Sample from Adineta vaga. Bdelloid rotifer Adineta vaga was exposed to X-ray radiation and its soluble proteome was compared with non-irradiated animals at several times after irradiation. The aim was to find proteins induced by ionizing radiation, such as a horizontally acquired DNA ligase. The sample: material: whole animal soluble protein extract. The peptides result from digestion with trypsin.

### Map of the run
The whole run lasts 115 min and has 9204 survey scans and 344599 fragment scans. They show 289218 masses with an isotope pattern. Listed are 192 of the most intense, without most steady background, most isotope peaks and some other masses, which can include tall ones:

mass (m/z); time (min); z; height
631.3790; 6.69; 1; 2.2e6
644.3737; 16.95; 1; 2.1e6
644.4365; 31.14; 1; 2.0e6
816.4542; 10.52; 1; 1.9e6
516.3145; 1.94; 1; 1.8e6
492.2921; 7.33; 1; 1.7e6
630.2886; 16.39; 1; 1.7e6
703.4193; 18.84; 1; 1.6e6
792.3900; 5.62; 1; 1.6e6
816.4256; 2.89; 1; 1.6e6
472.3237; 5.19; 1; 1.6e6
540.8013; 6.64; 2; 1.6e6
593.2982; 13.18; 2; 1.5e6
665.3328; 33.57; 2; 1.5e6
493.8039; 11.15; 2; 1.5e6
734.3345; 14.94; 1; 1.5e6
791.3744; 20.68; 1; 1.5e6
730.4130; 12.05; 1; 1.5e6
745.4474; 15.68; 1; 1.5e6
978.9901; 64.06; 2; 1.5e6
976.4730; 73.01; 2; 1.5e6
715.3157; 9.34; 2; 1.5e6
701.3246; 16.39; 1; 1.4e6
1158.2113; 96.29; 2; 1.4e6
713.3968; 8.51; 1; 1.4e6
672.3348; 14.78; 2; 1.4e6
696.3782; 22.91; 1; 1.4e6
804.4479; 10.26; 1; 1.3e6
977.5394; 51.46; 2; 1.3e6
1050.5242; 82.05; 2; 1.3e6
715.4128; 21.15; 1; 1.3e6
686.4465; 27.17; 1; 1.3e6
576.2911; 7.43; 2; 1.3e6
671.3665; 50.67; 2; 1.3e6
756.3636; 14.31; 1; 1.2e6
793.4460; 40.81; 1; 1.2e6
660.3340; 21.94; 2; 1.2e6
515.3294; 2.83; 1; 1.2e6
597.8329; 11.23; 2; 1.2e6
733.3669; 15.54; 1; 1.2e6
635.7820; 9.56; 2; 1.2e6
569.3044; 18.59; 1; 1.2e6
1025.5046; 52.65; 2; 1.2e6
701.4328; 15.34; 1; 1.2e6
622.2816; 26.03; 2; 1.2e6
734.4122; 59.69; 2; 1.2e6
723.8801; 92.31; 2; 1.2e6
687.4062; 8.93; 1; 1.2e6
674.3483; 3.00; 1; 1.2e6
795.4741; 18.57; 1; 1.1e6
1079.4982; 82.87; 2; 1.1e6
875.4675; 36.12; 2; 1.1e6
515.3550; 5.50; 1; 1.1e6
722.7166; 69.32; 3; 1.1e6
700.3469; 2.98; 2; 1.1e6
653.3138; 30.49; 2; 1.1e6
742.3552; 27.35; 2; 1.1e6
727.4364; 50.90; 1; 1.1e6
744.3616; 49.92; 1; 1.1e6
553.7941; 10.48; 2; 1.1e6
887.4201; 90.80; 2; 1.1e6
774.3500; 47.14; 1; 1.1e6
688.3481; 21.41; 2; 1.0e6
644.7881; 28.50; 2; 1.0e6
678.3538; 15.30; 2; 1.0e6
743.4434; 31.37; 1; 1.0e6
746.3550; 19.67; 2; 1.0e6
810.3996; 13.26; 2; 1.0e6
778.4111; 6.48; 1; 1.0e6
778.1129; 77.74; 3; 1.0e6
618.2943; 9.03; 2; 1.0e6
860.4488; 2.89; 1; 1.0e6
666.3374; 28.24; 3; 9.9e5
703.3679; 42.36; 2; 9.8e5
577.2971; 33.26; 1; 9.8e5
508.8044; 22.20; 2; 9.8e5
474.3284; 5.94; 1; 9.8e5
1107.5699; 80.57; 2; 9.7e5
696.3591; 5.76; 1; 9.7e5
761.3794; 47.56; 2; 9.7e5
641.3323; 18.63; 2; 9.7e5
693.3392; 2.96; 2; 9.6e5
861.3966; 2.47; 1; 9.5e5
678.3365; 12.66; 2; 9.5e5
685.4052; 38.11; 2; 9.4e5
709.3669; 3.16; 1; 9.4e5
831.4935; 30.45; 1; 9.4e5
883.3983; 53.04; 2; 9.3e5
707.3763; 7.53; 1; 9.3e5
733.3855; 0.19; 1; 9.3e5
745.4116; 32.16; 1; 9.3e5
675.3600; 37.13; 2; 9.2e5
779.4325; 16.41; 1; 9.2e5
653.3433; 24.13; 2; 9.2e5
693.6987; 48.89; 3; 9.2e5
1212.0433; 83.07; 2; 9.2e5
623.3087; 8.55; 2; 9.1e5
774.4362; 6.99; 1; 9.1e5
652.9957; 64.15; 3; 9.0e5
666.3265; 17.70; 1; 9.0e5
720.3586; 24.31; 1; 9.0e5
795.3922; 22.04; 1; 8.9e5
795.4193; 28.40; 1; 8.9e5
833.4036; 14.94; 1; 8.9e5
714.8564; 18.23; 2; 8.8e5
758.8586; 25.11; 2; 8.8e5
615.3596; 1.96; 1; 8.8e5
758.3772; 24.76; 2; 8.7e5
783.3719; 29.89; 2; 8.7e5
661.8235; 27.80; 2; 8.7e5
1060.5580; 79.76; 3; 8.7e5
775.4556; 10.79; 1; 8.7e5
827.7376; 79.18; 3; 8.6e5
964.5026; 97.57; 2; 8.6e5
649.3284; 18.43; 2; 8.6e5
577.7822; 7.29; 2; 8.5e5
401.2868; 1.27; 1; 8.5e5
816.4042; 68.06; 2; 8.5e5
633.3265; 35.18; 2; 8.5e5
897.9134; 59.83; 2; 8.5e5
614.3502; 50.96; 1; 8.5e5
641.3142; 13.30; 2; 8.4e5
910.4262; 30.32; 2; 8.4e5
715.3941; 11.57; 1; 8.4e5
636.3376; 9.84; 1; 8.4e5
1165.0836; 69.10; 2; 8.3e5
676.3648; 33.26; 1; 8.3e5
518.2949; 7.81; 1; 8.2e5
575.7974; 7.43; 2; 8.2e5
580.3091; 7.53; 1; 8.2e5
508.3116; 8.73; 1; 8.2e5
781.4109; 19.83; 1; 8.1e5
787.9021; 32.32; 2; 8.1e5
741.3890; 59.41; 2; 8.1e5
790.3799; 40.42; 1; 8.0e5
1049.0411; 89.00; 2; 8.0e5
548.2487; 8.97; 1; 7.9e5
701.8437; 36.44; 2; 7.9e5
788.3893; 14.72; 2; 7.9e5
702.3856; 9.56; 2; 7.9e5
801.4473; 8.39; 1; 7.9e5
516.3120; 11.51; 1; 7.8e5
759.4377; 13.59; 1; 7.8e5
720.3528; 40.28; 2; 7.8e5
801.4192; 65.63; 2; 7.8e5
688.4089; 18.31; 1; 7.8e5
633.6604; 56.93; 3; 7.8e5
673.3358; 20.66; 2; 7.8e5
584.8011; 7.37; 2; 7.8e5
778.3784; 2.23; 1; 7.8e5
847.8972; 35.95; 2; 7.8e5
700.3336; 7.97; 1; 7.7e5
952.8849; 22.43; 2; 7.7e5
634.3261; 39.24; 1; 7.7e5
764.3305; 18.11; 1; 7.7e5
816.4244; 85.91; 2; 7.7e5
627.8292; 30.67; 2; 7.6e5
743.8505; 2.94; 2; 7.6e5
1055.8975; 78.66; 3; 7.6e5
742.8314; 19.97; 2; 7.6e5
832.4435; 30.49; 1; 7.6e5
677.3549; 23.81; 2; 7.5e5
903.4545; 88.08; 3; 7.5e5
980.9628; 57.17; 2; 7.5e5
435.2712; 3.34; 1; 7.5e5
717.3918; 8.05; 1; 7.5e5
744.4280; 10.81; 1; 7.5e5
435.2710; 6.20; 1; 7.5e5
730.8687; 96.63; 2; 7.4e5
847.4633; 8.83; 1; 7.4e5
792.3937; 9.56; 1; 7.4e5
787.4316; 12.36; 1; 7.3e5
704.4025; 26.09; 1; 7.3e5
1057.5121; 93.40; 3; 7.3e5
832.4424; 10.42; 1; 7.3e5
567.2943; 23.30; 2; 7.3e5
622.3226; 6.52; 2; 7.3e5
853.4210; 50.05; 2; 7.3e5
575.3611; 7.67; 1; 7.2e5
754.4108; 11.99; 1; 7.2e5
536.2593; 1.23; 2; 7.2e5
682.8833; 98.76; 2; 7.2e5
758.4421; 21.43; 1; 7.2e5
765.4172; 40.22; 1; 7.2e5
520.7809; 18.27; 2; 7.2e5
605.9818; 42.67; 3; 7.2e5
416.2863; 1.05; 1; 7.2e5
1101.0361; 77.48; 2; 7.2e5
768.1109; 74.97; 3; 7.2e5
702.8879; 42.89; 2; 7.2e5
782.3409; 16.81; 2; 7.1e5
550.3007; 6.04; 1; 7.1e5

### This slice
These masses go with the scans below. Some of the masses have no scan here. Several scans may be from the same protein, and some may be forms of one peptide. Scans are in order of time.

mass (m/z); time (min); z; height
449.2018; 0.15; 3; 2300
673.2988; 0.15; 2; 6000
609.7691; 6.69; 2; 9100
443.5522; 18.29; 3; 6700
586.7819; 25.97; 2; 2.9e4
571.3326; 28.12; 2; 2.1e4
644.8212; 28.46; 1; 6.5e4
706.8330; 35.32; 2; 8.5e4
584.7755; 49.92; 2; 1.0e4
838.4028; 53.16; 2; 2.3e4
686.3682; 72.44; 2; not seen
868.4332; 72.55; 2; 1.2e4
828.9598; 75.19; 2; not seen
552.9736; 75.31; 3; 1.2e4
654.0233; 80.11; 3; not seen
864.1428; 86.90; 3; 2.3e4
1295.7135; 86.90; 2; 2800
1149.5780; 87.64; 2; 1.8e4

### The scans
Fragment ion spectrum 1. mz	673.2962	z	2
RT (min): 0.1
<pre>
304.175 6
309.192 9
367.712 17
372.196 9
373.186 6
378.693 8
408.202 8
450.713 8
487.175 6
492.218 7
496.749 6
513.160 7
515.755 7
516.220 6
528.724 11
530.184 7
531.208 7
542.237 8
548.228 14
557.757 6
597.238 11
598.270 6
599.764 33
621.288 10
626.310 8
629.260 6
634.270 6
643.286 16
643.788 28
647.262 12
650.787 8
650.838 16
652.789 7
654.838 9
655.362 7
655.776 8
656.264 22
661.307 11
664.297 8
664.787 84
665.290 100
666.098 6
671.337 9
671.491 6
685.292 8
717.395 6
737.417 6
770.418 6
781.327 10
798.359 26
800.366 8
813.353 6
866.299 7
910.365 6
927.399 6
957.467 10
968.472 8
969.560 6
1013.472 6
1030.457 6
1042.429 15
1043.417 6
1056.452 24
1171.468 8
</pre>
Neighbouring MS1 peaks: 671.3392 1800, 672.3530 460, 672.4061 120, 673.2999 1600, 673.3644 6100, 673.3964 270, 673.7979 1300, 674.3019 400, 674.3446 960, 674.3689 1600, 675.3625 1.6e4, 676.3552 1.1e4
Assignments: 548.228 -> y(4)+ | 685.292 -> y(5)+ +H | 813.353 -> y(6)+ +Q | 1042.429 -> y(8)+ +DN | 599.764 -> y(9)++ +R | 304.175 -> b(2)+ +FR | 661.307 -> b(5)+ +DNQ | 798.359 -> b(6)+ +H | 927.399 -> b(7)+ +E | 1056.452 -> b(8)+ +E | 528.724 -> b(8)++ | 1171.468 -> b(9)+ +D | 531.208 -> y(4)-NH3+ | 516.220 -> b(4)-NH3+ | 643.286 -> b(5)-H2O+ | 781.327 -> b(6)-NH3+ | 910.365 -> b(7)-NH3+ | 664.297 -> precursor-H2O++ | 664.787 -> precursor-NH3++ | 665.290 -> precursor-NH3++ isotope
Interpretation: FRDNQHEEDR (99%)
From: PSP proline-rich domain-containing protein (OXD698_LOCUS14439, A0A818X0J5, Adineta steineri)

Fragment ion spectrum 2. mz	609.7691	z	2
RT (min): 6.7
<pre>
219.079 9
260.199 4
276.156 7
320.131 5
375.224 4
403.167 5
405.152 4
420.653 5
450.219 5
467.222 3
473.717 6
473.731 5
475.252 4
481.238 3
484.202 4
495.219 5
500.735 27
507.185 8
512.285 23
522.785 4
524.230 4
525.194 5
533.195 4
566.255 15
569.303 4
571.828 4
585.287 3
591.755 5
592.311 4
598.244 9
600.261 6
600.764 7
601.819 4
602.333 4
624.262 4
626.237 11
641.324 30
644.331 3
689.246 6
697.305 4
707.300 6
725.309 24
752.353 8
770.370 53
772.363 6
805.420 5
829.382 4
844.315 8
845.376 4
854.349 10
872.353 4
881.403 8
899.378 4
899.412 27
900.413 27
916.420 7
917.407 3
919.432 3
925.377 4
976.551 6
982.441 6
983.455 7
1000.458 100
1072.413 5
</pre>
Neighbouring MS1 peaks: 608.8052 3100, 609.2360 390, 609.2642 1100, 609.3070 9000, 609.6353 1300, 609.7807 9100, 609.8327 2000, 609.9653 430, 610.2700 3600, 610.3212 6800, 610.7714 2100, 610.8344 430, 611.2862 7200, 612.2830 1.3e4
Assignments: 375.224 -> y(3)+ +IDK | 512.285 -> y(4)+ +H | 641.324 -> y(5)+ +E | 770.370 -> y(6)+ +E | 899.412 -> y(7)+ +E | 1000.458 -> y(8)+ +T | 500.735 -> y(8)++ | 566.255 -> y(9)++ +M | 219.079 -> b(2)+ +SM | 320.131 -> b(3)+ +T | 844.315 -> b(7)+ | 1072.413 -> b(9)+ +ID | 752.353 -> y(6)-H2O+ | 881.403 -> y(7)-H2O+ | 982.441 -> y(8)-H2O+ | 689.246 -> b(6)-H2O+ | 600.764 -> precursor-H2O++ | 495.219 -> int EHID | 525.194 -> int EEEH | 900.413 -> y(7)+ isotope
Interpretation: SMTEEEHIDK (99%)
From: PSP proline-rich domain-containing protein (OXD698_LOCUS14439, A0A818X0J5, Adineta steineri)

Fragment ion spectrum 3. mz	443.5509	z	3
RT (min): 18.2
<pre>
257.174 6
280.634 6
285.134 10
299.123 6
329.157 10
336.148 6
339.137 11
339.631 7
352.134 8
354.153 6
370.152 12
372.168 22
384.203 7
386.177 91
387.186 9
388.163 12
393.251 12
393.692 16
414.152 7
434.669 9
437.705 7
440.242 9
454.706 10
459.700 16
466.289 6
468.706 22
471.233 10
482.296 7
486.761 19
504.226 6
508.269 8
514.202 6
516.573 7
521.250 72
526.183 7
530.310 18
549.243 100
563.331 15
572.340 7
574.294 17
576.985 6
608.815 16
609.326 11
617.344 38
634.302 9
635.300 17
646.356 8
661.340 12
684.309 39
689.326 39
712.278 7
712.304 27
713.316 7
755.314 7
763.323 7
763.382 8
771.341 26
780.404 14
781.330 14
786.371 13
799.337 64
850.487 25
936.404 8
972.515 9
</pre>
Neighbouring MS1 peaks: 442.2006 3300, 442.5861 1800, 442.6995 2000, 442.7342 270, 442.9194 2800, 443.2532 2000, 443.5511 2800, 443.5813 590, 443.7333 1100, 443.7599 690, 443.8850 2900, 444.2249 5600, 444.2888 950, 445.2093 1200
Assignments: 393.251 -> y(3)+ +FVK | 530.310 -> y(4)+ +H | 617.344 -> y(5)+ +S | 780.404 -> y(6)+ +Y | 329.157 -> b(3)+ +RGD | 386.177 -> b(4)+ +G | 549.243 -> b(5)+ +Y | 712.304 -> b(6)+ +Y | 799.337 -> b(7)+ +S | 936.404 -> b(8)+ +H | 468.706 -> b(8)++ | 763.382 -> y(6)-NH3+ | 781.330 -> b(7)-H2O+ | 459.700 -> b(8)-H2O++ | 521.250 -> a(5)+ | 684.309 -> a(6)+ | 771.341 -> a(7)+ | 285.134 -> int HF | 370.152 -> int YSH-H2O | 372.168 -> int SHF | 384.203 -> int HFV | 388.163 -> int YSH | 471.233 -> int SHFV
Interpretation: RGDGYYSHFVK (99%)
From: PSP proline-rich domain-containing protein (OXD698_LOCUS14439, A0A818X0J5, Adineta steineri)

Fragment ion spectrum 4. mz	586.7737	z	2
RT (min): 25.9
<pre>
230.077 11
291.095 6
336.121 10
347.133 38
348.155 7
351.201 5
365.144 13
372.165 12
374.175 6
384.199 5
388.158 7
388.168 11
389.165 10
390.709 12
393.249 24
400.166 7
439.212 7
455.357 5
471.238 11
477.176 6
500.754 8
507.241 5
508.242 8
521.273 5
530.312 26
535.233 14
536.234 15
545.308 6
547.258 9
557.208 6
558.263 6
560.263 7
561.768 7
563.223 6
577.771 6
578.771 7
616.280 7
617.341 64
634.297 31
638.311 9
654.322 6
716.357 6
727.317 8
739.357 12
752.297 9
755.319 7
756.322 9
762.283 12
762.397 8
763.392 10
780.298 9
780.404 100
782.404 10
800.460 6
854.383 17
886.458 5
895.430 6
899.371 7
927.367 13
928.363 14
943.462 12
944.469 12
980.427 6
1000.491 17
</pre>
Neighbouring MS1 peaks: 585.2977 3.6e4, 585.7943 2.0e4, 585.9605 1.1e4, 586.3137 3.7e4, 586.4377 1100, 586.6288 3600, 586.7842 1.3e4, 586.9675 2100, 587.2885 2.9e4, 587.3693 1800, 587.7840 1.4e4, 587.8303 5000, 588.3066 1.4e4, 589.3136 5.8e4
Against scan 3, the neutral mass is about 156.10 Da lighter. Recurring here: that scan's y(3)+, y(4)+, y(5)+ and y(6)+. Shifted by that mass: that scan's b(4)+ to 230.077 (b(3)+ here), b(8)+ to 780.298 (b(7)+ here).
Assignments: 393.249 -> y(3)+ +FVK | 530.312 -> y(4)+ +H | 617.341 -> y(5)+ +S | 780.404 -> y(6)+ +Y | 390.709 -> y(6)++ | 943.462 -> y(7)+ +Y | 1000.491 -> y(8)+ +G | 500.754 -> y(8)++ | 558.263 -> y(9)++ +D | 230.077 -> b(3)+ +GDG | 780.298 -> b(7)+ | 927.367 -> b(8)+ +F | 762.397 -> y(6)-H2O+ | 763.392 -> y(6)-NH3+ | 762.283 -> b(7)-H2O+ | 752.297 -> a(7)+ | 899.371 -> a(8)+ | 577.771 -> precursor-H2O++ | 336.121 -> int DGY | 372.165 -> int SHF | 471.238 -> int SHFV | 535.233 -> int YSHF | 928.363 -> b(8)+ isotope | 944.469 -> y(7)+ isotope
Interpretation: GDGYYSHFVK (99%)
From: PSP proline-rich domain-containing protein (OXD698_LOCUS14439, A0A818X0J5, Adineta steineri)

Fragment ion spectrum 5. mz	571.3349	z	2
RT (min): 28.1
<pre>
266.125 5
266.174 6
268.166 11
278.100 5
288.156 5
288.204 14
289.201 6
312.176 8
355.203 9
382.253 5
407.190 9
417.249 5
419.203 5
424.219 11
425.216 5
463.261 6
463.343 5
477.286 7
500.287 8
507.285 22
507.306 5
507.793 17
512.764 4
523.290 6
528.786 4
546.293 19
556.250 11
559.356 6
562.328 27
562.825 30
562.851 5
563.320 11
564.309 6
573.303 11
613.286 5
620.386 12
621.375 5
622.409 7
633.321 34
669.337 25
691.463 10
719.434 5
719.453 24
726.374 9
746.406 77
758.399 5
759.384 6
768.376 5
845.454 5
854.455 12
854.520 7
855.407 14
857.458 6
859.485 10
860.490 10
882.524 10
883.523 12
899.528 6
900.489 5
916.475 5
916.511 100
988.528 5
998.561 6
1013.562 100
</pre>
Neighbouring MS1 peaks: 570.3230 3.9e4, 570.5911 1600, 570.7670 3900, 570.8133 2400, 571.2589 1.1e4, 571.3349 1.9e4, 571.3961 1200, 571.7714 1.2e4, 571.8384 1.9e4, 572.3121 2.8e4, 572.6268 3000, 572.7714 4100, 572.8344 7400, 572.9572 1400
Assignments: 288.204 -> y(2)+ +LR | 417.249 -> y(3)+ +E | 546.293 -> y(4)+ +E | 633.321 -> y(5)+ +S | 746.406 -> y(6)+ +L | 859.485 -> y(7)+ +I | 916.511 -> y(8)+ +G | 1013.562 -> y(9)+ +P | 507.285 -> y(9)++ | 854.455 -> b(8)+ | 562.328 -> precursor-H2O++ | 562.825 -> precursor-NH3++ | 268.166 -> int PGI | 860.490 -> y(7)+ isotope
Interpretation: KPGILSEELR (99%)
From: PSP proline-rich domain-containing protein (OXD698_LOCUS14439, A0A818X0J5, Adineta steineri)

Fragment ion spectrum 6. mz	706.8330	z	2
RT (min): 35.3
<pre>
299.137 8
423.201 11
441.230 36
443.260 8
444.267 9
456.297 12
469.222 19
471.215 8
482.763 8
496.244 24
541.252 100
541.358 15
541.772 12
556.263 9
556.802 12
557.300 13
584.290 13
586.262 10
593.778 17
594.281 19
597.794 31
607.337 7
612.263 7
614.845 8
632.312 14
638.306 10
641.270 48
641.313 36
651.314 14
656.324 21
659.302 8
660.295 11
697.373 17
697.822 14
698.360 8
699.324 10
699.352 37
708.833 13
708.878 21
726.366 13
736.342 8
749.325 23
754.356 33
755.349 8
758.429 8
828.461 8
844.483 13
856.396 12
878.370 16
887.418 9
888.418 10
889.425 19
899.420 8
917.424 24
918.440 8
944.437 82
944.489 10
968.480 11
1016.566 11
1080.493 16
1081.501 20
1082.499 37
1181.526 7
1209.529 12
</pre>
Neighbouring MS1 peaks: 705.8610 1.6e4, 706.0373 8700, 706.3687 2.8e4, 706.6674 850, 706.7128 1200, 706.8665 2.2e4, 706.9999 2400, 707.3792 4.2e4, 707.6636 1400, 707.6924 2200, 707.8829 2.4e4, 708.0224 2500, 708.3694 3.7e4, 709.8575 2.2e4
Assignments: 496.244 -> y(4)+ | 659.302 -> y(5)+ +Y | 887.418 -> y(7)+ +DL | 944.437 -> y(8)+ +G | 1081.501 -> y(9)+ +H | 541.252 -> y(9)++ | 597.794 -> y(10)++ +I | 641.313 -> y(11)++ +S | 469.222 -> b(4)+ | 641.270 -> b(6)+ +GD | 754.356 -> b(7)+ +L | 917.424 -> b(8)+ +Y | 1080.493 -> b(9)+ +Y | 1209.529 -> b(10)+ +E | 755.349 -> y(6)-NH3+ | 632.312 -> y(11)-H2O++ | 736.342 -> b(7)-H2O+ | 899.420 -> b(8)-H2O+ | 441.230 -> a(4)+ | 726.366 -> a(7)+ | 889.425 -> a(8)+ | 1181.526 -> a(10)+ | 697.822 -> precursor-H2O++ | 423.201 -> int IHGD | 888.418 -> y(7)+ isotope
Interpretation: MSIHGDLYYEGK (99%)
From: PSP proline-rich domain-containing protein (OXD698_LOCUS14439, A0A818X0J5, Adineta steineri)

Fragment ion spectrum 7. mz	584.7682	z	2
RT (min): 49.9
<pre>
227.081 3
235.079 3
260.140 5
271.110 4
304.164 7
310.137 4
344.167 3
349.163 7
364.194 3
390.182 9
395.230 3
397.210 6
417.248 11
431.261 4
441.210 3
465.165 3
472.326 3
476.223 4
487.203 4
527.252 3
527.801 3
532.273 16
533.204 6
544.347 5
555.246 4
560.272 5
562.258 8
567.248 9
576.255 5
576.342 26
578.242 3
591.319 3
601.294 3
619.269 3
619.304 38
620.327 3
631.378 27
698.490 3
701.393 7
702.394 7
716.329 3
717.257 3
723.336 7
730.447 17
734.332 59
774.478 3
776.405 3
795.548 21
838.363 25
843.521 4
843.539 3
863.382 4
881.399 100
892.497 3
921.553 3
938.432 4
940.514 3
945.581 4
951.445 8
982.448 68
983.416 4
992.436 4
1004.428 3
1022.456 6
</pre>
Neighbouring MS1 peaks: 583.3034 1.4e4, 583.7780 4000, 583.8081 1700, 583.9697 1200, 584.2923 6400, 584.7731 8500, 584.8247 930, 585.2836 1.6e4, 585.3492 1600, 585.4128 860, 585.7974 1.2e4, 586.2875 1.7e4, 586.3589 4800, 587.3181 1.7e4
Assignments: 304.164 -> y(2)+ +ER | 417.248 -> y(3)+ +I | 532.273 -> y(4)+ +D | 619.304 -> y(5)+ +S | 734.332 -> y(6)+ +D | 881.399 -> y(7)+ +F | 982.448 -> y(8)+ +T | 601.294 -> y(5)-H2O+ | 716.329 -> y(6)-H2O+ | 863.382 -> y(7)-H2O+ | 260.140 -> a(2)+ | 576.255 -> precursor-NH3++ | 465.165 -> int FDSD
Interpretation: WTFDSDIER (99%)
From: Periodic tryptophan protein 1-like protein (XAT740_LOCUS3555, A0A813TQ65, Adineta ricciae)

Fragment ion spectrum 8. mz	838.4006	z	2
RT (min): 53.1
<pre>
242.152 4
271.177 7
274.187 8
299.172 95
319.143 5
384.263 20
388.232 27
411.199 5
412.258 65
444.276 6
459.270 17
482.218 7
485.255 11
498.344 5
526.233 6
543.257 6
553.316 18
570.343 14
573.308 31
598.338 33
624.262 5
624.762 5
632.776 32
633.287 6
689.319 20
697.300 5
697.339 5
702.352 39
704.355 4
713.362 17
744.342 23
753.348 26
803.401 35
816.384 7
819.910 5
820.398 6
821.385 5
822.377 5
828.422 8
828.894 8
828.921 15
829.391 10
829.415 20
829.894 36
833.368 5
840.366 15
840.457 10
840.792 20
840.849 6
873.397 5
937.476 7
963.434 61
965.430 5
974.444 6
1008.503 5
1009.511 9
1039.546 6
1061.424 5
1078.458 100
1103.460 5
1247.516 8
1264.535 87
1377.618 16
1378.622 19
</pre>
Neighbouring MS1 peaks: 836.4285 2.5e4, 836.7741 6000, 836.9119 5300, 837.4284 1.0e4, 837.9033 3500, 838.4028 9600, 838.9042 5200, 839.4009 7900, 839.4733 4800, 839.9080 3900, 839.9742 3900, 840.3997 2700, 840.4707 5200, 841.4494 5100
Assignments: 274.187 -> y(2)+ +VR | 388.232 -> y(3)+ +N | 459.270 -> y(4)+ +A | 573.308 -> y(5)+ +N | 702.352 -> y(6)+ +E | 803.401 -> y(7)+ +T | 963.434 -> y(8)+ +C[+57.0215] | 482.218 -> y(8)++ | 1078.458 -> y(9)+ +D | 1264.535 -> y(10)+ +W | 632.776 -> y(10)++ | 1377.618 -> y(11)+ +I | 689.319 -> y(11)++ | 753.348 -> y(12)++ +Q | 299.172 -> b(3)+ +GLQ | 412.258 -> b(4)+ +I | 598.338 -> b(5)+ +W | 713.362 -> b(6)+ +D | 873.397 -> b(7)+ +C[+57.0215] | 974.444 -> b(8)+ +T | 1061.424 -> y(9)-NH3+ | 1247.516 -> y(10)-NH3+ | 624.262 -> y(10)-NH3++ | 744.342 -> y(12)-H2O++ | 271.177 -> a(3)+ | 384.263 -> a(4)+ | 570.343 -> a(5)+ | 829.391 -> precursor-H2O++ | 829.894 -> precursor-NH3++ | 242.152 -> int LQ | 543.257 -> int QIWD | 624.762 -> y(10)-NH3++ isotope | 1378.622 -> y(11)+ isotope
Interpretation: GLQIWDC[+57.0215]TENANVR (99%)
From: a variant or close relative of Periodic tryptophan protein 1-like protein (XAT740_LOCUS3555, A0A813TQ65, Adineta ricciae)

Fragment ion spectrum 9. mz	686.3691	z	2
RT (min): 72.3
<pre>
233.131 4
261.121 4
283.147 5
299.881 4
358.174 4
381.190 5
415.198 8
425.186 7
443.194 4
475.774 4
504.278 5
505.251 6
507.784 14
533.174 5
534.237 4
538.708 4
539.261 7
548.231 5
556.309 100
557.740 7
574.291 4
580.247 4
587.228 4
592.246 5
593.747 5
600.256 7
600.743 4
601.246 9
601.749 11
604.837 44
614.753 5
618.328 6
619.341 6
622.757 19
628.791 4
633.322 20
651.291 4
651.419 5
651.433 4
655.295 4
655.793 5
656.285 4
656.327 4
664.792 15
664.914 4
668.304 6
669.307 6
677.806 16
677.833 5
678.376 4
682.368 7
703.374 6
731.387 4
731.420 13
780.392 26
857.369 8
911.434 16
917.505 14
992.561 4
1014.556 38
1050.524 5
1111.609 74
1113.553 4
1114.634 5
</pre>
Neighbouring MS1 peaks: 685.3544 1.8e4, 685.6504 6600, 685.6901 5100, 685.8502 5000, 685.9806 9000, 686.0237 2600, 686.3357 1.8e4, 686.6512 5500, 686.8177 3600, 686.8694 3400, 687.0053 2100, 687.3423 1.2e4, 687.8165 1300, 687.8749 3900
Assignments: 505.251 -> y(4)+ | 618.328 -> y(5)+ +I | 731.420 -> y(6)+ +L | 917.505 -> y(7)+ +W | 1014.556 -> y(8)+ +P | 507.784 -> y(8)++ | 1111.609 -> y(9)+ +P | 556.309 -> y(9)++ | 604.837 -> y(10)++ +P | 261.121 -> b(2)+ +YP | 358.174 -> b(3)+ +P | 233.131 -> a(2)+ | 381.190 -> int PPW
Interpretation: YPPPWLIAMQR (99%)
From: PSP proline-rich domain-containing protein (OXD698_LOCUS14439, A0A818X0J5, Adineta steineri)

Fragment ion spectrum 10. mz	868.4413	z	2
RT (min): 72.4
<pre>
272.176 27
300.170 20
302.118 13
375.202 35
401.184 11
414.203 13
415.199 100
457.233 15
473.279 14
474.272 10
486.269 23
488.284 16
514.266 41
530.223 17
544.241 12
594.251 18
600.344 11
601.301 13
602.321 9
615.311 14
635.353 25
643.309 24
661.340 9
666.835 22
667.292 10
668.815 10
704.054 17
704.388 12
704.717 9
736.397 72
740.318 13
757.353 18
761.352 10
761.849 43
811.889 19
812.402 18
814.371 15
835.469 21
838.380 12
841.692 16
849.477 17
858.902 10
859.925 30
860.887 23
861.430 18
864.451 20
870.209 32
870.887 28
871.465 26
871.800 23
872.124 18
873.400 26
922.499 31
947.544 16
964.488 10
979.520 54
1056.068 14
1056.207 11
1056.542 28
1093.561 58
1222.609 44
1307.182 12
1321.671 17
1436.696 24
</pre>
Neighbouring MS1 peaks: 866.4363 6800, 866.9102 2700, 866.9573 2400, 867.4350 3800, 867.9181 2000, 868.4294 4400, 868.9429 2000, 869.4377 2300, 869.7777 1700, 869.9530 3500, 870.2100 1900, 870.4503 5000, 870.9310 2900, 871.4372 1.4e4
Assignments: 375.202 -> y(3)+ +AER | 488.284 -> y(4)+ +I | 635.353 -> y(5)+ +F | 736.397 -> y(6)+ +T | 835.469 -> y(7)+ +V | 922.499 -> y(8)+ +S | 979.520 -> y(9)+ +G | 1093.561 -> y(10)+ +N | 1222.609 -> y(11)+ +E | 1321.671 -> y(12)+ +V | 661.340 -> y(12)++ | 1436.696 -> y(13)+ +D | 811.889 -> y(14)++ +W | 300.170 -> b(2)+ +IW | 415.199 -> b(3)+ +D | 514.266 -> b(4)+ +V | 643.309 -> b(5)+ +E | 757.353 -> b(6)+ +N | 814.371 -> b(7)+ +G | 740.318 -> b(6)-NH3+ | 272.176 -> a(2)+ | 486.269 -> a(4)+ | 615.311 -> a(5)+ | 859.925 -> precursor-NH3++ | 401.184 -> int WDV | 530.223 -> int WDVE
Interpretation: IWDVENGSVTFIAER (99%)
From: Periodic tryptophan protein 1-like protein (XAT740_LOCUS3555, A0A813TQ65, Adineta ricciae)

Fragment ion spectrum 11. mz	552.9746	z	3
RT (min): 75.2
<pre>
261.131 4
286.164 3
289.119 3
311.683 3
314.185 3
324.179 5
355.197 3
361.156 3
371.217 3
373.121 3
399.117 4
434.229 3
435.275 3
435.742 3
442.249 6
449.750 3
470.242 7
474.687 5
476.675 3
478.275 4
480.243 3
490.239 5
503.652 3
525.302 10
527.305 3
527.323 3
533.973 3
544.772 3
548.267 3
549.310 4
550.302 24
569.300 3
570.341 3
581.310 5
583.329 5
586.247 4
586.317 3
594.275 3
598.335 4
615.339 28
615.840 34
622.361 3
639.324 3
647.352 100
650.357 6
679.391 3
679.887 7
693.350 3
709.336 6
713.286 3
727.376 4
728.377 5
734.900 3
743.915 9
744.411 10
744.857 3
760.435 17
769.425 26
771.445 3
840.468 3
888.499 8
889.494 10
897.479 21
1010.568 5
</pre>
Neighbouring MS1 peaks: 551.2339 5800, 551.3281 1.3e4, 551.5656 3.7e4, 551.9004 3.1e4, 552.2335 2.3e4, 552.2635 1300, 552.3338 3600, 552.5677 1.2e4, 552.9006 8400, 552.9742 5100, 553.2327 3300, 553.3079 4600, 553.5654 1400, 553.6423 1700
Assignments: 435.275 -> y(3)+ +FIR | 550.302 -> y(4)+ +D | 647.352 -> y(5)+ +P | 324.179 -> y(5)++ | 760.435 -> y(6)+ +L | 888.499 -> y(7)+ +Q | 615.339 -> y(10)++ +PPF | 679.391 -> y(11)++ +K | 743.915 -> y(12)++ +E | 533.973 -> y(13)+++ +I | 525.302 -> b(5)+ | 622.361 -> b(6)+ +P | 311.683 -> b(6)++ | 769.425 -> b(7)+ +F | 897.479 -> b(8)+ +Q | 1010.568 -> b(9)+ +L | 435.742 -> y(7)-H2O++ | 734.900 -> y(12)-H2O++ | 355.197 -> int EKP | 470.242 -> int PPFQ | 583.329 -> int PPFQL | 615.840 -> y(10)++ isotope | 744.411 -> y(12)++ isotope
Interpretation: GIEKPPFQLPDFIR (99%)
From: PSP proline-rich domain-containing protein (OXD698_LOCUS14439, A0A818X0J5, Adineta steineri)

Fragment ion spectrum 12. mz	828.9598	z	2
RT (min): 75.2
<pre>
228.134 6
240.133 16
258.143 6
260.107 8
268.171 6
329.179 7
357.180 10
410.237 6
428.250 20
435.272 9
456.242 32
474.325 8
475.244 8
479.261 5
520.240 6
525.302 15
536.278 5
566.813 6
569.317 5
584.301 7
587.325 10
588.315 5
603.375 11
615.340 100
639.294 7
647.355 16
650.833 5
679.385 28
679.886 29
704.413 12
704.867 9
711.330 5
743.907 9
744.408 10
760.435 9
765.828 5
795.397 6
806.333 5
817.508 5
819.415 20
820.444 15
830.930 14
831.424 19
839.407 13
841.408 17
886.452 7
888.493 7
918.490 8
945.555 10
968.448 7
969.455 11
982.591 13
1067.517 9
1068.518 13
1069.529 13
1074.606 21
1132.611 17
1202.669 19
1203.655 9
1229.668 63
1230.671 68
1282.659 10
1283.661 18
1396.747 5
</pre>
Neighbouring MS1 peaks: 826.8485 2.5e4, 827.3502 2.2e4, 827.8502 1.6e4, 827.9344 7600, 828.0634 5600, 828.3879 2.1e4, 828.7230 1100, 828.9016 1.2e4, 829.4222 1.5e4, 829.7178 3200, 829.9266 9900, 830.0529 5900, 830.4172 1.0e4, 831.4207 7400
The same neutral mass as scan 11, at another charge and at about the same time. Shared peaks include that scan's b(5)+, y(3)+, y(5)+, y(6)+, y(7)+, y(10)++, y(11)++ and y(12)++.
Assignments: 435.272 -> y(3)+ +FIR | 647.355 -> y(5)+ +PD | 760.435 -> y(6)+ +L | 888.493 -> y(7)+ +Q | 1132.611 -> y(9)+ +PF | 566.813 -> y(9)++ | 1229.668 -> y(10)+ +P | 615.340 -> y(10)++ | 679.385 -> y(11)++ +K | 743.907 -> y(12)++ +E | 428.250 -> b(4)+ | 525.302 -> b(5)+ +P | 410.237 -> b(4)-H2O+ | 820.444 -> precursor-NH3++ | 679.886 -> y(11)++ isotope | 744.408 -> y(12)++ isotope | 1230.671 -> y(10)+ isotope
Interpretation: GIEKPPFQLPDFIR (99%)
From: PSP proline-rich domain-containing protein (OXD698_LOCUS14439, A0A818X0J5, Adineta steineri)

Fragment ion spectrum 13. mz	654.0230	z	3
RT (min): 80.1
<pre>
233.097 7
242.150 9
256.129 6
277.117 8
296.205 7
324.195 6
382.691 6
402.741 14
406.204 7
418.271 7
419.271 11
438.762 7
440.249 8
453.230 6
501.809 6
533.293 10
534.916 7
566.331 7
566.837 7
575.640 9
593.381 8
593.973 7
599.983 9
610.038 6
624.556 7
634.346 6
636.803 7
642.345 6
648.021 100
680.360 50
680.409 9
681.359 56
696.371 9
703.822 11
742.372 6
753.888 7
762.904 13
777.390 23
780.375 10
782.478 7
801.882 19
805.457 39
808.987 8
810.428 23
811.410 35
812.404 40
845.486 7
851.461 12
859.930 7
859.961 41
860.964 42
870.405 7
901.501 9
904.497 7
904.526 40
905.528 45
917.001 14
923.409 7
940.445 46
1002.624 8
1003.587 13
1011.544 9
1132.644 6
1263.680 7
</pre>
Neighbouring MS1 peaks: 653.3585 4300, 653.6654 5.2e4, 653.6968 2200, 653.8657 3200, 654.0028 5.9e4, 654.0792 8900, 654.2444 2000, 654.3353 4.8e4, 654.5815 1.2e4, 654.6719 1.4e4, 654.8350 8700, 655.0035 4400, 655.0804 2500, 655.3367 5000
Assignments: 418.271 -> y(4)+ | 533.293 -> y(5)+ +D | 680.360 -> y(6)+ +F | 811.410 -> y(7)+ +M | 406.204 -> y(7)++ | 940.445 -> y(8)+ +E | 753.888 -> y(13)++ | 810.428 -> y(14)++ +I | 859.961 -> y(15)++ +V | 242.150 -> b(2)+ +QL | 923.409 -> y(8)-NH3+ | 851.461 -> y(15)-NH3++ | 324.195 -> b(3)-NH3+ | 593.381 -> b(5)-NH3+ | 805.457 -> b(7)-NH3+ | 402.741 -> b(7)-H2O++ | 904.526 -> b(8)-NH3+ | 1002.624 -> b(9)-H2O+ | 1003.587 -> b(9)-NH3+ | 501.809 -> b(9)-H2O++ | 1132.644 -> b(10)-NH3+ | 566.331 -> b(10)-H2O++ | 1263.680 -> b(11)-NH3+ | 762.904 -> b(13)-H2O++ | 648.021 -> precursor-H2O+++ | 566.837 -> b(10)-H2O++ isotope | 905.528 -> b(8)-NH3+ isotope
Interpretation: QLVIRPDVVEMFDVTAK (99%)
From: PSP proline-rich domain-containing protein (OXD698_LOCUS14439, A0A818X0J5, Adineta steineri)

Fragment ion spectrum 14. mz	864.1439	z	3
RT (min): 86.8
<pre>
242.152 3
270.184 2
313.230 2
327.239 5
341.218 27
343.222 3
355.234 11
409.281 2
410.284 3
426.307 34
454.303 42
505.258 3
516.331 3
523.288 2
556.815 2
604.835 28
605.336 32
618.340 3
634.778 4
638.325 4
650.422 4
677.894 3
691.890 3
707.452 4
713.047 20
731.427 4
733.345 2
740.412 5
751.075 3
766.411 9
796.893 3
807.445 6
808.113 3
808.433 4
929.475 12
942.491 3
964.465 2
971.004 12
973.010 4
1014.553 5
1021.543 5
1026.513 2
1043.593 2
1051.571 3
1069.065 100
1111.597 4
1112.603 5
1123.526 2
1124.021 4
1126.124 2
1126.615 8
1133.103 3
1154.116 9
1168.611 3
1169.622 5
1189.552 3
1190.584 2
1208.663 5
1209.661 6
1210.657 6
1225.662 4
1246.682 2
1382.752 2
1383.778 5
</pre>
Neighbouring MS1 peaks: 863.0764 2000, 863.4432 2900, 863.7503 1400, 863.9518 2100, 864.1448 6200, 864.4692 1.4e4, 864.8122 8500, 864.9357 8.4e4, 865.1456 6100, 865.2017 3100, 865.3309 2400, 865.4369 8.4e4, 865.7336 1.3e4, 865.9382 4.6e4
Against scan 9, the neutral mass is about 1218.69 Da heavier. The peaks in common include that scan's y(4)+, y(5)+, y(6)+, y(8)+, y(9)+ and y(10)++.
Assignments: 505.258 -> y(4)+ | 618.340 -> y(5)+ +I | 731.427 -> y(6)+ +L | 1014.553 -> y(8)+ +PW | 1111.597 -> y(9)+ +P | 1208.663 -> y(10)+ +P | 604.835 -> y(10)++ | 942.491 -> y(16)++ | 971.004 -> y(17)++ +G | 1069.065 -> y(19)++ +PV | 1154.116 -> y(21)++ +GI | 1210.657 -> y(22)++ +L | 807.445 -> y(22)+++ | 341.218 -> b(4)+ | 454.303 -> b(5)+ +I | 650.422 -> b(7)+ +PV | 707.452 -> b(8)+ +G | 1382.752 -> b(14)+ | 691.890 -> b(14)++ | 740.412 -> b(15)++ +P | 1043.593 -> b(20)++ | 426.307 -> a(5)+ | 355.234 -> int ALGI | 523.288 -> int PVGPTA | 605.336 -> y(10)++ isotope | 1112.603 -> y(9)+ isotope | 1209.661 -> y(10)+ isotope
Interpretation: VALGIPVGPTADKYPPPWLIAMQR (99%)
From: PSP proline-rich domain-containing protein (OXD698_LOCUS14439, A0A818X0J5, Adineta steineri)

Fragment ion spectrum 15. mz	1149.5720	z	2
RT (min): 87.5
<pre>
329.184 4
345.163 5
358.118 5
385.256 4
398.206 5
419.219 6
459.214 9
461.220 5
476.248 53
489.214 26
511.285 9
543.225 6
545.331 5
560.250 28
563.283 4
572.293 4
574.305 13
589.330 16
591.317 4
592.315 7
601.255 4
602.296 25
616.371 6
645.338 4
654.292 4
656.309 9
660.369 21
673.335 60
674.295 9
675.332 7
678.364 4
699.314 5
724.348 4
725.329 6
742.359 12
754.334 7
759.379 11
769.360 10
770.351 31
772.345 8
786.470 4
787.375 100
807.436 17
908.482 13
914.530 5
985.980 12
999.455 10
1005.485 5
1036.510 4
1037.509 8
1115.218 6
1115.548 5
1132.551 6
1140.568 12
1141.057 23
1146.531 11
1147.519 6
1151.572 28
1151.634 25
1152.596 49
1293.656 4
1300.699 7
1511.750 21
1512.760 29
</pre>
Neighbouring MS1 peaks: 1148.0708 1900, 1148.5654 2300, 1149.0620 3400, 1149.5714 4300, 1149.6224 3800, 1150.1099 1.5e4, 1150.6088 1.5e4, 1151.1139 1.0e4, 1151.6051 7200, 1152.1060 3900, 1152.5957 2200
Assignments: 476.248 -> y(5)+ | 589.330 -> y(6)+ +I | 660.369 -> y(7)+ +A | 807.436 -> y(8)+ +F | 908.482 -> y(9)+ +T | 1152.596 -> y(11)+ +PF | 1511.750 -> y(14)+ +PDF | 329.184 -> b(3)+ +INT | 489.214 -> b(4)+ +C[+57.0215] | 602.296 -> b(5)+ +L | 673.335 -> b(6)+ +A | 787.375 -> b(7)+ +N | 999.455 -> b(9)+ +PD | 1146.531 -> b(10)+ +F | 459.214 -> y(5)-NH3+ | 656.309 -> b(6)-NH3+ | 769.360 -> b(7)-H2O+ | 770.351 -> b(7)-NH3+ | 461.220 -> a(4)+ | 574.305 -> a(5)+ | 645.338 -> a(6)+ | 759.379 -> a(7)+ | 1140.568 -> precursor-H2O++ | 1141.057 -> precursor-NH3++ | 1512.760 -> y(14)+ isotope
Interpretation: INTC[+57.0215]LANPDFPFTFAIGGQSK (50%); or INTC[+57.0215]IANPDFPFTFAIGGQSK (50%)
These differ only by I and L, which have the same mass.
From: Periodic tryptophan protein 1-like protein (XAT740_LOCUS3555, A0A813TQ65, Adineta ricciae)

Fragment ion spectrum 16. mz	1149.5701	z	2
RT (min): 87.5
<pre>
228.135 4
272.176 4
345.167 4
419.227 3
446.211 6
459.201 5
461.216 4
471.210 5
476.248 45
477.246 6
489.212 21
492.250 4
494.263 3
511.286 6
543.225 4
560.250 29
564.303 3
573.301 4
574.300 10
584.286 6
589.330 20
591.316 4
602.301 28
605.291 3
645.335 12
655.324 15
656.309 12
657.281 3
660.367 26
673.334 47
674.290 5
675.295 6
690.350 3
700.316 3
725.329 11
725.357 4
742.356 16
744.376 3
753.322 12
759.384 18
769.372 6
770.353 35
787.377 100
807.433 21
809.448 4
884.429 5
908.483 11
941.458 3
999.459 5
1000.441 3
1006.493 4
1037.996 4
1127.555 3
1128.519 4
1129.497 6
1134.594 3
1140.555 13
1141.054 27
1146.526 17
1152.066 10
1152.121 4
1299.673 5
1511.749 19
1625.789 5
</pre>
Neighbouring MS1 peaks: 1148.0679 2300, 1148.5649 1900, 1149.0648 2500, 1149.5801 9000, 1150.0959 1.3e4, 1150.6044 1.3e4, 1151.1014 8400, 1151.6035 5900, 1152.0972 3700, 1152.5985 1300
Assignments: 419.227 -> y(4)+ | 476.248 -> y(5)+ +G | 589.330 -> y(6)+ +I | 660.367 -> y(7)+ +A | 807.433 -> y(8)+ +F | 908.483 -> y(9)+ +T | 1299.673 -> y(12)+ +FPF | 1511.749 -> y(14)+ +PD | 1625.789 -> y(15)+ +N | 228.135 -> b(2)+ +IN | 489.212 -> b(4)+ +TC[+57.0215] | 602.301 -> b(5)+ +L | 673.334 -> b(6)+ +A | 787.377 -> b(7)+ +N | 884.429 -> b(8)+ +P | 999.459 -> b(9)+ +D | 1146.526 -> b(10)+ +F | 1134.594 -> y(11)-H2O+ | 584.286 -> b(5)-H2O+ | 655.324 -> b(6)-H2O+ | 656.309 -> b(6)-NH3+ | 769.372 -> b(7)-H2O+ | 770.353 -> b(7)-NH3+ | 1128.519 -> b(10)-H2O+ | 1129.497 -> b(10)-NH3+ | 461.216 -> a(4)+ | 574.300 -> a(5)+ | 645.335 -> a(6)+ | 759.384 -> a(7)+ | 1140.555 -> precursor-H2O++ | 1141.054 -> precursor-NH3++ | 459.201 -> int C[+57.0215]LAN
Interpretation: INTC[+57.0215]LANPDFPFTFAIGGQSK (50%); or INTC[+57.0215]IANPDFPFTFAIGGQSK (50%)
These differ only by I and L, which have the same mass.
From: Periodic tryptophan protein 1-like protein (XAT740_LOCUS3555, A0A813TQ65, Adineta ricciae)

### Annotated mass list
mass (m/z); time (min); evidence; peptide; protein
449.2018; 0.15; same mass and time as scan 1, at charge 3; FRDNQHEEDR; PSP proline-rich domain-containing protein (A0A818X0J5)
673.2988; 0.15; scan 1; FRDNQHEEDR; PSP proline-rich domain-containing protein (A0A818X0J5)
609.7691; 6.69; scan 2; SMTEEEHIDK; PSP proline-rich domain-containing protein (A0A818X0J5)
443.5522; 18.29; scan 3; RGDGYYSHFVK; PSP proline-rich domain-containing protein (A0A818X0J5)
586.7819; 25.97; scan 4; GDGYYSHFVK; PSP proline-rich domain-containing protein (A0A818X0J5)
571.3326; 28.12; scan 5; KPGILSEELR; PSP proline-rich domain-containing protein (A0A818X0J5)
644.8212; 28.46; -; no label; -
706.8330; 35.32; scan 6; MSIHGDLYYEGK; PSP proline-rich domain-containing protein (A0A818X0J5)
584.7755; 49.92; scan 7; WTFDSDIER; Periodic tryptophan protein 1-like protein (A0A813TQ65)
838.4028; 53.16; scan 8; GLQIWDC[+57.0215]TENANVR; a variant or close relative of Periodic tryptophan protein 1-like protein (A0A813TQ65)
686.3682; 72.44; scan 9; YPPPWLIAMQR; PSP proline-rich domain-containing protein (A0A818X0J5)
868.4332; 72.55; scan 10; IWDVENGSVTFIAER; Periodic tryptophan protein 1-like protein (A0A813TQ65)
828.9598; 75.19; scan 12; GIEKPPFQLPDFIR; PSP proline-rich domain-containing protein (A0A818X0J5)
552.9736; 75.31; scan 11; GIEKPPFQLPDFIR; PSP proline-rich domain-containing protein (A0A818X0J5)
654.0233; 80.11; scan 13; QLVIRPDVVEMFDVTAK; PSP proline-rich domain-containing protein (A0A818X0J5)
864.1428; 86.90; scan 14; VALGIPVGPTADKYPPPWLIAMQR; PSP proline-rich domain-containing protein (A0A818X0J5)
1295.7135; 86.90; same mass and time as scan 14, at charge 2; VALGIPVGPTADKYPPPWLIAMQR; PSP proline-rich domain-containing protein (A0A818X0J5)
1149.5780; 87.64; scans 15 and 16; INTC[+57.0215]LANPDFPFTFAIGGQSK (I or L uncertain); Periodic tryptophan protein 1-like protein (A0A813TQ65)

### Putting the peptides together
- Scans 1, 2, 3, 4, 5, 6, 9, 11, 12, 13 and 14: 10 peptides of PSP proline-rich domain-containing protein (OXD698_LOCUS14439, A0A818X0J5, Adineta steineri). These scans cover residues 58-67, 187-197, 280-296, 329-342, 397-408, 418-451 and 510-519 of its 758 residues.
- Scans 7, 8, 10, 15 and 16: 4 peptides of Periodic tryptophan protein 1-like protein (XAT740_LOCUS3555, A0A813TQ65, Adineta ricciae) or of its close relatives.